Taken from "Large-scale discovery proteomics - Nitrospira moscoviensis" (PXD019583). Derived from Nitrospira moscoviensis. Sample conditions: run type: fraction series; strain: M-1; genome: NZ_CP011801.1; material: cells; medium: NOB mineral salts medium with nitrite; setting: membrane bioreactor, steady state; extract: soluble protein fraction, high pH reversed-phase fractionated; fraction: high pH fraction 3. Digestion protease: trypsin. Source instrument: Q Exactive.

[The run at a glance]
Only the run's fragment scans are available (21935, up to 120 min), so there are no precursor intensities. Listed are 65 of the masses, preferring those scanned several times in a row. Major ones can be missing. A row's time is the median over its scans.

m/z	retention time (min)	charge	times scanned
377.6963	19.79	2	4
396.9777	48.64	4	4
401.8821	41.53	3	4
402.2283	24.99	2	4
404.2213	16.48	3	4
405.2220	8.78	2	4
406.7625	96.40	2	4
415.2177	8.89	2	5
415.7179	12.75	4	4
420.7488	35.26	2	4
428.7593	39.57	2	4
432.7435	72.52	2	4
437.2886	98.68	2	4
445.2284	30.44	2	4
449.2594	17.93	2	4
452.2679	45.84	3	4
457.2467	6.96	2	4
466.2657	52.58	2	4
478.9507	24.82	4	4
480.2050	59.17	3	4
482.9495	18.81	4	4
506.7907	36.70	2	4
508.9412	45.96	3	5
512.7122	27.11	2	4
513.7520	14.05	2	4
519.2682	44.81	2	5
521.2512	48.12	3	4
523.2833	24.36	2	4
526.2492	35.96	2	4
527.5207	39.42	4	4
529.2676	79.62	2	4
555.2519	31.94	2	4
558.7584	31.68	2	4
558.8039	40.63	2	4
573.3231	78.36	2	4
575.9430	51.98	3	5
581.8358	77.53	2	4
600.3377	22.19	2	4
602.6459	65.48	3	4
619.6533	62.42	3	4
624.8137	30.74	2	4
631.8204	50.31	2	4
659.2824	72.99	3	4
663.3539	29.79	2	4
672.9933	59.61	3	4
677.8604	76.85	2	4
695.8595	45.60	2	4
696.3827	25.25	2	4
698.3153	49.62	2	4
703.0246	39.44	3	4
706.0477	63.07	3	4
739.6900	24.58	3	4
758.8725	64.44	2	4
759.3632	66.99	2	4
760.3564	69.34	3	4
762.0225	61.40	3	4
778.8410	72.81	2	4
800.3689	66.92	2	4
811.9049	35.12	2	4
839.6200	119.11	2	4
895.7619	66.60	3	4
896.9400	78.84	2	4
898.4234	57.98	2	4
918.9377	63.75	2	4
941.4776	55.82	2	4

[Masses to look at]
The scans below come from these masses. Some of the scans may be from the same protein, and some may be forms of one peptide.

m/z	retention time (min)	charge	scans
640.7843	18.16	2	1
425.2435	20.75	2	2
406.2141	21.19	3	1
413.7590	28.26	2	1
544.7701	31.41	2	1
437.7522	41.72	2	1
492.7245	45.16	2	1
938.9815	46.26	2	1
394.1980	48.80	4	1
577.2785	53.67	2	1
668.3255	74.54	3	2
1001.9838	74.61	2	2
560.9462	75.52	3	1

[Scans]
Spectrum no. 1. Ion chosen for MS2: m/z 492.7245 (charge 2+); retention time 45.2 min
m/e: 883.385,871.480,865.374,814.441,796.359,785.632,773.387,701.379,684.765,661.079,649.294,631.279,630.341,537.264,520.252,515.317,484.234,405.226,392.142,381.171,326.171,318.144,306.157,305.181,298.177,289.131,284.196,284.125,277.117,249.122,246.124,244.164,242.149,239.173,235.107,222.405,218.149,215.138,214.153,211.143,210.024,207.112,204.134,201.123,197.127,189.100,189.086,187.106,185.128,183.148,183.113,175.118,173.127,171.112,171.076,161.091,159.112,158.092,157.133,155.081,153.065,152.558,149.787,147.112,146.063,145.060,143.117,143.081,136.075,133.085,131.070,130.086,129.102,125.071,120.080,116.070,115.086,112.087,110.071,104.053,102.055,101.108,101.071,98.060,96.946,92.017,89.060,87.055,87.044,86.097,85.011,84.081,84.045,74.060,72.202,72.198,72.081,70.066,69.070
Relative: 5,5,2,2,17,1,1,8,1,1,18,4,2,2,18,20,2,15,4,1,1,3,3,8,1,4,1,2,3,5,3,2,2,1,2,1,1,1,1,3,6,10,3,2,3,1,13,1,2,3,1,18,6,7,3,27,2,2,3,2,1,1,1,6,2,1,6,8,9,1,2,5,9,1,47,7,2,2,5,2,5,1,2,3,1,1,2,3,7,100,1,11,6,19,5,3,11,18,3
Peaks accounted for: 175.118 y1 | 306.157 y2 | 405.226 y3 | 520.252 y4 | 649.294 y5 | 796.359 y6 | 883.385 y7 | 189.086 b2 | 158.092 y1-NH3 | 289.131 y2-NH3 | 631.279 y5-H2O | 865.374 y7-H2O | 171.076 b2-H2O | 318.144 b3-H2O | 74.060 a1 | 161.091 a2 | 392.142 int. FED | 72.081 imm. V | 84.045 imm. E-H2O | 102.055 imm. E | 104.053 imm. M | 112.087 imm. R-NH3 | 120.080 imm. F
Interpretation: TSFEDVMR, confident, 99%
From: tRNA-splicing ligase RtcB (rtcB, A0A0K2GFB1)
Probably co-isolated: LGIADPISAK, charge 2, m/z 492.79; its peaks: 147.112 y1 | 171.112 b2 | 218.149 y2 | 284.196 b3 | 305.181 y3 | 515.317 y5 | 630.341 y6 | 701.379 y7 | 871.480 y9

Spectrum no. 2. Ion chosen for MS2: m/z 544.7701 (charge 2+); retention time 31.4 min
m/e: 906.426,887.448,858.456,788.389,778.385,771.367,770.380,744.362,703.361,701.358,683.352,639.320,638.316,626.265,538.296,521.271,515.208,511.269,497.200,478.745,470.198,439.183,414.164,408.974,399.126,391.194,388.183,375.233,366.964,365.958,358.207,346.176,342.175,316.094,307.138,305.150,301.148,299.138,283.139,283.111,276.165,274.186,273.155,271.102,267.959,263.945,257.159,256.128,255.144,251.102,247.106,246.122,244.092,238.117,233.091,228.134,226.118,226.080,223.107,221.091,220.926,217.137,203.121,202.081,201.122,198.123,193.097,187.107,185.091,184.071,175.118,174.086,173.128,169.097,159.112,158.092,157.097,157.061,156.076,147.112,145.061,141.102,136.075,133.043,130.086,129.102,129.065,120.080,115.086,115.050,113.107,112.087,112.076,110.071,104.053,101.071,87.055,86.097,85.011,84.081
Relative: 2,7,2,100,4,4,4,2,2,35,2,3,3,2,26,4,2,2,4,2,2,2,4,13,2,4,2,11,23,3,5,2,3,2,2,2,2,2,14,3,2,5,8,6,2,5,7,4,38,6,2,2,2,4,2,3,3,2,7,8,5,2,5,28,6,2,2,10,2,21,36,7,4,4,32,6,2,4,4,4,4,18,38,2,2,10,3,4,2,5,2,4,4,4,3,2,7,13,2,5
Peaks accounted for: 175.118 y1 | 274.186 y2 | 375.233 y3 | 538.296 y4 | 701.358 y5 | 788.389 y6 | 115.050 b2 | 202.081 b3 | 301.148 b4 | 388.183 b5 | 158.092 y1-NH3 | 257.159 y2-NH3 | 358.207 y3-NH3 | 521.271 y4-NH3 | 683.352 y5-H2O | 342.175 y5-H2O^2+ | 770.380 y6-H2O | 771.367 y6-NH3 | 478.745 y8-H2O^2+ | 184.071 b3-H2O | 283.139 b4-H2O | 87.055 a2 | 174.086 a3 | 273.155 a4 | 145.061 int. GS | 159.112 int. SV-CO | 169.097 int. SV-H2O | 173.128 int. TV-CO | 187.107 int. SV | 201.122 int. TV | 223.107 int. SY-CO | 233.091 int. SY-H2O | 251.102 int. SY | 414.164 int. SYY | 515.208 int. SYYT | 112.087 imm. R-NH3 | 136.075 imm. Y
Interpretation: GGSVSYYTVR, confident, 99%
From: Putative 2-oxoglutarate-Fe(II) oxygenase superfamily (NITMOv2_0492, A0A0K2G7K3)

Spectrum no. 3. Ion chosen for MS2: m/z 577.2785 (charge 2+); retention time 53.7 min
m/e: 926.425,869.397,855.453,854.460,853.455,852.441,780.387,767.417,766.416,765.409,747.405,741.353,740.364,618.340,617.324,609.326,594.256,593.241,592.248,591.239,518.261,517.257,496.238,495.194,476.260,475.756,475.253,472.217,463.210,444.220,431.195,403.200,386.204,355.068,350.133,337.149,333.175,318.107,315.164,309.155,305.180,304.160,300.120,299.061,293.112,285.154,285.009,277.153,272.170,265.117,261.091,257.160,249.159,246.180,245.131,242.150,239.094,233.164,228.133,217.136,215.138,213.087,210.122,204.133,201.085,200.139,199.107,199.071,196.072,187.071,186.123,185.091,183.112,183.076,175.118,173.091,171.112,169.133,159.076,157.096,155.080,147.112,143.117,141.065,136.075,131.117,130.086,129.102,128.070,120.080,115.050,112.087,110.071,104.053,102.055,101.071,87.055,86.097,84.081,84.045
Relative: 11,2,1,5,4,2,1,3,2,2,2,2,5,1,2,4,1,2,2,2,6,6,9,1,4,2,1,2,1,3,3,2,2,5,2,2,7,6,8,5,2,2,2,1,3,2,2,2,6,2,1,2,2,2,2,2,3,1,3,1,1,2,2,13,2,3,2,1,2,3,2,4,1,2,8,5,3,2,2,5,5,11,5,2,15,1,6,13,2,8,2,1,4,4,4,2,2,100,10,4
Peaks accounted for: 147.112 y1 | 204.133 y2 | 333.175 y3 | 496.238 y4 | 609.326 y5 | 740.364 y6 | 869.397 y7 | 926.425 y8 | 115.050 b2 | 228.133 b3 | 285.154 b4 | 129.102 y1-H2O | 130.086 y1-NH3 | 186.123 y2-H2O | 315.164 y3-H2O | 210.122 b3-H2O | 87.055 a2 | 200.139 a3 | 257.160 a4 | 143.117 int. GI-CO | 159.076 int. GE-CO | 171.112 int. GI | 187.071 int. GE | 217.136 int. ML-CO | 245.131 int. ML | 249.159 int. LY-CO | 261.091 int. EM | 265.117 int. YE-CO | 277.153 int. LY | 293.112 int. YE | 350.133 int. YEG | 431.195 int. IGEM | 84.045 imm. E-H2O | 84.081 imm. K-NH3 | 86.097 imm. L/I | 102.055 imm. E | 104.053 imm. M | 136.075 imm. Y
Interpretation: GGIGEMLYEGK, confident, 99%
From: Phosphoribosylaminoimidazole-succinocarboxamide synthase (purC, A0A0K2G9W0)

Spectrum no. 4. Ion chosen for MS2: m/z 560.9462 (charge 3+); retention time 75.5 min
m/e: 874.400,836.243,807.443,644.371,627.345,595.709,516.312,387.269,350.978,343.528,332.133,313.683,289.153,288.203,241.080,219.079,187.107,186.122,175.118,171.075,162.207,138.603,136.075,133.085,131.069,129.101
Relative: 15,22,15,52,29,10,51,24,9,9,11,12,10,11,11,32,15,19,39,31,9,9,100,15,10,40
Peaks accounted for: 175.118 y1 | 288.203 y2 | 387.269 y3 | 516.312 y4 | 644.371 y5 | 807.443 y6 | 874.400 b8 | 627.345 y5-NH3 | 313.683 y5-H2O^2+ | 219.079 a2 | 186.122 int. GK | 136.075 imm. Y
Interpretation: DMGKIEEAYQEVLR, probable, 90%
From: Phosphoribosylaminoimidazole-succinocarboxamide synthase (purC, A0A0K2G9W0)

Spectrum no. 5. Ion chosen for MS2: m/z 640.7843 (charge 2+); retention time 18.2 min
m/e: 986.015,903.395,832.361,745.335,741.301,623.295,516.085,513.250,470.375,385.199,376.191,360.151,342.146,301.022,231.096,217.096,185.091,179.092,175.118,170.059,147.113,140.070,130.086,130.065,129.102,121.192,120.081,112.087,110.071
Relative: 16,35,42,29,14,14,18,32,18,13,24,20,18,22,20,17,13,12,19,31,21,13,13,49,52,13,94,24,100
Peaks accounted for: 175.118 y1 | 376.191 y4 | 513.250 y5 | 745.335 y7 | 832.361 y8 | 903.395 y9 | 231.096 b2 | 360.151 b3-H2O | 110.071 imm. H | 112.087 imm. R-NH3 | 120.081 imm. F
Interpretation: ETFASTMHGSGR, confident, 99%
From: tRNA-splicing ligase RtcB (rtcB, A0A0K2GFB1)

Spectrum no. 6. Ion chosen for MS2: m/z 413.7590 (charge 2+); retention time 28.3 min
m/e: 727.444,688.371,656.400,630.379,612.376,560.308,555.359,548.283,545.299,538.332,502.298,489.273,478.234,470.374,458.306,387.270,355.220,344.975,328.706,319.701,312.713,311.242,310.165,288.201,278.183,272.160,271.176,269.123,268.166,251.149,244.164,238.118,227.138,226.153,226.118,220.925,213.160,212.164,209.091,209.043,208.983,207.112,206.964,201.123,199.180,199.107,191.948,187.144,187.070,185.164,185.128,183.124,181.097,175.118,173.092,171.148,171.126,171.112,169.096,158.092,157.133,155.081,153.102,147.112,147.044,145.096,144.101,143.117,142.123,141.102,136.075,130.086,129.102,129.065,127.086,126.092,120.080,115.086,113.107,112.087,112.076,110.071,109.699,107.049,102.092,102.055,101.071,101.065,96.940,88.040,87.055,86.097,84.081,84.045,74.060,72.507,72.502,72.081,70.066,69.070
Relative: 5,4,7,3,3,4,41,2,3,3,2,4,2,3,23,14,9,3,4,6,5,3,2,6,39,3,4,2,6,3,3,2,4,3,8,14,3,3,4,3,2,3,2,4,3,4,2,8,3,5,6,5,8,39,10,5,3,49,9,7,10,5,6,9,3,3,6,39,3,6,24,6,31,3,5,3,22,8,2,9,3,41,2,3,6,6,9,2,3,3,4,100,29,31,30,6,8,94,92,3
Peaks accounted for: 175.118 y1 | 288.201 y2 | 387.270 y3 | 458.306 y4 | 555.359 y5 | 278.183 y5^2+ | 656.400 y6 | 328.706 y6^2+ | 727.444 y7 | 171.112 b2 | 272.160 b3 | 158.092 y1-NH3 | 271.176 y2-NH3 | 538.332 y5-NH3 | 319.701 y6-H2O^2+ | 355.220 y7-H2O^2+ | 153.102 b2-H2O | 143.117 a2 | 244.164 a3 | 141.102 int. PA-CO | 145.096 int. AT-CO | 155.081 int. AT-H2O | 169.096 int. PA | 173.092 int. AT | 181.097 int. TP-H2O | 185.164 int. VL-CO | 199.107 int. TP | 213.160 int. VL | 268.166 int. PAV | 70.066 imm. P | 72.081 imm. V | 74.060 imm. T | 86.097 imm. L/I | 112.087 imm. R-NH3
Interpretation: VATPAVLR, confident, 99%
From: Phosphoribosylaminoimidazole-succinocarboxamide synthase (purC, A0A0K2G9W0)

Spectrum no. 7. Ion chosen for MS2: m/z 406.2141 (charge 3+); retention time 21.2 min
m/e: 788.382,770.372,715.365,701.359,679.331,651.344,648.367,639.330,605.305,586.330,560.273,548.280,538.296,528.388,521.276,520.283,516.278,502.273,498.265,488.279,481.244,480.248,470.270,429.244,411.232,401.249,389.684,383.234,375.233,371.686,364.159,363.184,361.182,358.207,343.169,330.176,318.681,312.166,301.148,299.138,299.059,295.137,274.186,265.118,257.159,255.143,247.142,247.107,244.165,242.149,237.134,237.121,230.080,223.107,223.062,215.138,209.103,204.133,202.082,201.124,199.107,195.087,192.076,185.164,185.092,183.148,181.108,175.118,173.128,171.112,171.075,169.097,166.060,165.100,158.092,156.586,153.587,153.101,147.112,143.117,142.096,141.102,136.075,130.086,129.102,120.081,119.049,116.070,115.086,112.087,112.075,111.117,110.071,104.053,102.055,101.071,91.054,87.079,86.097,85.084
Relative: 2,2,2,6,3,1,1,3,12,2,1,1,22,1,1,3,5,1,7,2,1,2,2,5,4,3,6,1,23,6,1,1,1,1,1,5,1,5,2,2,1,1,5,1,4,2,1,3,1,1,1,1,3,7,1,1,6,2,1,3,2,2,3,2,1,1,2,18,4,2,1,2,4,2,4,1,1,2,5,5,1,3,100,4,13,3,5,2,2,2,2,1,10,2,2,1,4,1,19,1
Compared with scan 2, the neutral mass is about 128.09 Da heavier. The peaks in common include scan 2's y1, y2, y3, y4 and y5. Shifted by that mass: scan 2's b3 to 330.176 (b4 here), b4 to 429.244 (b5 here), b5 to 516.278 (b6 here).
Peaks accounted for: 175.118 y1 | 274.186 y2 | 375.233 y3 | 538.296 y4 | 701.359 y5 | 330.176 b4 | 429.244 b5 | 516.278 b6 | 158.092 y1-NH3 | 257.159 y2-NH3 | 358.207 y3-NH3 | 520.283 y4-H2O | 169.097 b2-NH3 | 312.166 b4-H2O | 156.586 b4-H2O^2+ | 411.232 b5-H2O | 498.265 b6-H2O | 401.249 a5 | 488.279 a6 | 173.128 int. TV-CO | 201.124 int. TV | 202.082 int. GGS | 237.121 int. YT-CO | 247.107 int. YT-H2O | 265.118 int. YT | 301.148 int. GGSV | 112.087 imm. R-NH3 | 136.075 imm. Y
Interpretation: KGGSVSYYTVR, confident, 99%
From: Putative 2-oxoglutarate-Fe(II) oxygenase superfamily (NITMOv2_0492, A0A0K2G7K3)

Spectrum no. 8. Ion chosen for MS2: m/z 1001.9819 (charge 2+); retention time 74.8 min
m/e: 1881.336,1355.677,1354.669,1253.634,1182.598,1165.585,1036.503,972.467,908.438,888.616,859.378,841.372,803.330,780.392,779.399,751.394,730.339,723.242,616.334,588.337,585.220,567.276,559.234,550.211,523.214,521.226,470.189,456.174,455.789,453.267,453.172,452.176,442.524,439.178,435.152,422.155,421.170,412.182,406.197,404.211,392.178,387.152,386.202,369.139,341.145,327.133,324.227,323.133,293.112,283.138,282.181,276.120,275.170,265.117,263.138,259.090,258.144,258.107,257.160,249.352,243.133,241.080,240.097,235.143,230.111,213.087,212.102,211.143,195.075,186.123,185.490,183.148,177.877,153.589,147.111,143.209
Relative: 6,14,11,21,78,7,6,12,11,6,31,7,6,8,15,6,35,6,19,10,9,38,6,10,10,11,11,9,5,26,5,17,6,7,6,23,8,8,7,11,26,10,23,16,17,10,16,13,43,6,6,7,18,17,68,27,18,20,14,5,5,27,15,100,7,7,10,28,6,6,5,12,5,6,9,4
Peaks accounted for: 147.111 y1 | 275.170 y2 | 404.211 y3 | 567.276 y4 | 730.339 y5 | 859.378 y6 | 972.467 y7 | 1182.598 y9 | 1253.634 y10 | 1354.669 y11 | 263.138 b2 | 392.178 b3 | 521.226 b4 | 257.160 y2-H2O | 258.144 y2-NH3 | 386.202 y3-H2O | 841.372 y6-H2O | 1165.585 y9-NH3 | 235.143 a2 | 183.148 int. PL-CO | 211.143 int. PL | 212.102 int. QT-H2O | 230.111 int. QT | 240.097 int. EQ-H2O | 241.080 int. EE-H2O | 243.133 int. IE | 258.107 int. EQ | 259.090 int. EE | 265.117 int. YE-CO | 282.181 int. APL | 293.112 int. YE | 324.227 int. PLI | 327.133 int. YY | 369.139 int. EEQ-H2O | 387.152 int. EEQ | 406.197 int. IEY | 421.170 int. YEQ | 422.155 int. YEE | 453.267 int. PLIE | 456.174 int. EYY | 550.211 int. YEEQ | 585.220 int. EYYE | 616.334 int. PLIEY | 1355.677 y11 isotope
Interpretation: VYEEQTAPLIEYYEQK, confident, 99%
From: Adenylate kinase (adk, A0A0K2G9N7)

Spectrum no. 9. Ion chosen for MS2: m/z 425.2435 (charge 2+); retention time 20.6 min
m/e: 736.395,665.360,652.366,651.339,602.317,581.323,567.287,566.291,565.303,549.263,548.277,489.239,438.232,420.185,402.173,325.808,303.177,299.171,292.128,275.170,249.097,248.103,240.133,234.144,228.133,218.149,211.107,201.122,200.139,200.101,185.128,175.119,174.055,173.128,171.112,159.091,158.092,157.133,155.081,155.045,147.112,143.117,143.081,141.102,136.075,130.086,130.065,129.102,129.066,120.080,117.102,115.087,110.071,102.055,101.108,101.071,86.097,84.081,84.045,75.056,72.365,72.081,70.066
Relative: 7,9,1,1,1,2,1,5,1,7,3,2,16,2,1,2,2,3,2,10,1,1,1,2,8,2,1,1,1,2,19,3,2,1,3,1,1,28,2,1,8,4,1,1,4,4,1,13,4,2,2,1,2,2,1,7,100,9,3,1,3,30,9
Peaks accounted for: 147.112 y1 | 218.149 y2 | 275.170 y3 | 438.232 y4 | 566.291 y5 | 665.360 y6 | 736.395 y7 | 185.128 b2 | 129.102 y1-H2O | 130.086 y1-NH3 | 200.139 y2-H2O | 201.122 y2-NH3 | 211.107 y4-NH3^2+ | 549.263 y5-NH3 | 157.133 a2 | 129.066 int. GA | 143.117 int. AV-CO | 171.112 int. AV | 228.133 int. VQ | 292.128 int. QY | 299.171 int. AVQ | 420.185 int. QYGA | 72.081 imm. V | 84.045 imm. Q-NH3 | 84.081 imm. K-NH3 | 86.097 imm. L/I | 101.071 imm. Q | 101.108 imm. K | 136.075 imm. Y
Interpretation: LAVQYGAK, confident, 99%
From: Adenylate kinase (adk, A0A0K2G9N7)

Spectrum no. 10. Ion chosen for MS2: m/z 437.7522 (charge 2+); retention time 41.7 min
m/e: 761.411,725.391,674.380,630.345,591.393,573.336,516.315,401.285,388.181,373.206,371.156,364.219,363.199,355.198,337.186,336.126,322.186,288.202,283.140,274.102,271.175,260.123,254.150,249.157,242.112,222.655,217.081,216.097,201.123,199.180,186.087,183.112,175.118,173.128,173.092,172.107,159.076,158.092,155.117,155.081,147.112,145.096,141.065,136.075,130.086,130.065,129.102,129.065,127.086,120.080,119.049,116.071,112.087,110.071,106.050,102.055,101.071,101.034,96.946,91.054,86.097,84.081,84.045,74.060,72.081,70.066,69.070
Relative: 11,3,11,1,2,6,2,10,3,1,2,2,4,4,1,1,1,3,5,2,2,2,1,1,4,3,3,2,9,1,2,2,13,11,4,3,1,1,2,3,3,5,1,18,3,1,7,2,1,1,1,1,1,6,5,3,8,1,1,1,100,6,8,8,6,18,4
Peaks accounted for: 175.118 y1 | 288.202 y2 | 401.285 y3 | 516.315 y4 | 573.336 y5 | 674.380 y6 | 761.411 y7 | 201.123 b2 | 158.092 y1-NH3 | 271.175 y2-NH3 | 183.112 b2-H2O | 173.128 a2 | 141.065 int. TG-H2O | 159.076 int. TG | 274.102 int. TGD | 74.060 imm. T | 86.097 imm. L/I | 112.087 imm. R-NH3
Interpretation: ISTGDLLR, confident, 99%
From: Adenylate kinase (adk, A0A0K2G9N7)

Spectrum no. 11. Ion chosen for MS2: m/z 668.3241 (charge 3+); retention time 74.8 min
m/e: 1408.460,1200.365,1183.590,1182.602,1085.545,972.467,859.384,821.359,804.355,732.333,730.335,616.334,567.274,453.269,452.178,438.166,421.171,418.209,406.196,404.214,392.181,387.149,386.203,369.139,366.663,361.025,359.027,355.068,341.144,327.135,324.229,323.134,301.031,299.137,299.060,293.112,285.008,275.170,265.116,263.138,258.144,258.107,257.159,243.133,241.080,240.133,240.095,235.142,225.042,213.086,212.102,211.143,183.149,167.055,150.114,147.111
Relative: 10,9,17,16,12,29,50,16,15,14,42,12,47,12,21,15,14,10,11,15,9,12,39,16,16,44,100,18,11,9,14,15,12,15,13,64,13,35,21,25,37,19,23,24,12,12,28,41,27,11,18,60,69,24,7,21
Same neutral mass as scan 8, in a different charge state and at about the same time. The peaks in common include that scan's y1, y2, y3, y4, y5, y6, y7 and y9.
Peaks accounted for: 147.111 y1 | 275.170 y2 | 404.214 y3 | 567.274 y4 | 730.335 y5 | 859.384 y6 | 972.467 y7 | 1085.545 y8 | 1182.602 y9 | 263.138 b2 | 392.181 b3 | 821.359 b7 | 257.159 y2-H2O | 258.144 y2-NH3 | 386.203 y3-H2O | 235.142 a2 | 324.229 int. PLI | 369.139 int. EEQ-H2O | 387.149 int. EEQ | 406.196 int. IEY | 421.171 int. YEQ | 453.269 int. PLIE | 616.334 int. PLIEY
Interpretation: VYEEQTAPLIEYYEQK, confident, 99%
From: Adenylate kinase (adk, A0A0K2G9N7)

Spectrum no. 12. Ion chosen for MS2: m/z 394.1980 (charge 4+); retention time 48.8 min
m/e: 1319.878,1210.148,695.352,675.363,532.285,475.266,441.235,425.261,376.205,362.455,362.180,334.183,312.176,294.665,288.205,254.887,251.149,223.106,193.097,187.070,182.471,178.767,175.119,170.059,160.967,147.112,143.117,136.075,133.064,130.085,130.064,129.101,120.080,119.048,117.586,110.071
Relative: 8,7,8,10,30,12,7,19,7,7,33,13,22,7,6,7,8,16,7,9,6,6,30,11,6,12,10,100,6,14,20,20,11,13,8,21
Peaks accounted for: 175.119 y1 | 312.176 y2 | 425.261 y3 | 294.665 y4^2+ | 362.180 b3-H2O | 475.266 b4-H2O | 532.285 b5-H2O | 695.352 b6-H2O | 187.070 int. AD | 251.149 int. IH | 110.071 imm. H | 136.075 imm. Y
Interpretation: EIHIGYADSYIHR, probable, 90%
From: Indoleamine 2,3-dioxygenase (NITMOv2_0702, A0A0K2G855)

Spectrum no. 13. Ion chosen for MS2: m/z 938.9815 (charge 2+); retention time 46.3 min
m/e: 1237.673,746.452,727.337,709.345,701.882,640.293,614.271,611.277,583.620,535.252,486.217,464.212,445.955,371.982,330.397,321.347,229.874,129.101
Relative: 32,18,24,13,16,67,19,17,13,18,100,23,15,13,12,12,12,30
Peaks accounted for: 486.217 y5 | 640.293 y7 | 727.337 y8 | 1237.673 b12 | 464.212 int. PGPPD | 535.252 int. PGPPDA
Interpretation: KPVPADTTQIVSPGPPDAS, possible, 60%
From: Integral membrane protein (NITMOv2_0606, A0A0K2G8W2), if the peptide is right

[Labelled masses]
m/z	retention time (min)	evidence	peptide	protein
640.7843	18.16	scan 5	ETFASTMHGSGR	rtcB
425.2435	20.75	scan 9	LAVQYGAK	adk
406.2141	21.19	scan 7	KGGSVSYYTVR	Putative 2-oxoglutarate-Fe(II) oxygenase superfamily (A0A0K2G7K3)
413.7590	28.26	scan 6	VATPAVLR	purC
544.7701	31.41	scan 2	GGSVSYYTVR	Putative 2-oxoglutarate-Fe(II) oxygenase superfamily (A0A0K2G7K3)
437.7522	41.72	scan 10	ISTGDLLR	adk
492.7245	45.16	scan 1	TSFEDVMR	rtcB
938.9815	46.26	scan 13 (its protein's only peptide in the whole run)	KPVPADTTQIVSPGPPDAS (uncertain)	Integral membrane protein (A0A0K2G8W2), if the peptide is right (rests on one peptide)
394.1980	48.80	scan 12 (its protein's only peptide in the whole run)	EIHIGYADSYIHR	Indoleamine 2,3-dioxygenase (A0A0K2G855) (rests on one peptide)
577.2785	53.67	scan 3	GGIGEMLYEGK	purC
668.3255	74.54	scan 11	VYEEQTAPLIEYYEQK	adk
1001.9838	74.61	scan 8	VYEEQTAPLIEYYEQK	adk
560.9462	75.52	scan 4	DMGKIEEAYQEVLR	purC

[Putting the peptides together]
- Scans 1 and 5: 2 peptides of tRNA-splicing ligase RtcB (rtcB, A0A0K2GFB1). These scans cover residues 146-153 and 399-410 of its 483 residues.
- Scans 2 and 7: 2 peptides of Putative 2-oxoglutarate-Fe(II) oxygenase superfamily (NITMOv2_0492, A0A0K2G7K3). These scans cover residues 72-82 of its 252 residues.
- Scans 3, 4 and 6: 3 peptides of Phosphoribosylaminoimidazole-succinocarboxamide synthase (purC, A0A0K2G9W0). These scans cover residues 2-12, 143-150 and 218-231 of its 235 residues.
- Scans 8, 9, 10 and 11: 3 peptides of Adenylate kinase (adk, A0A0K2G9N7). These scans cover residues 20-27, 29-36 and 174-189 of its 218 residues.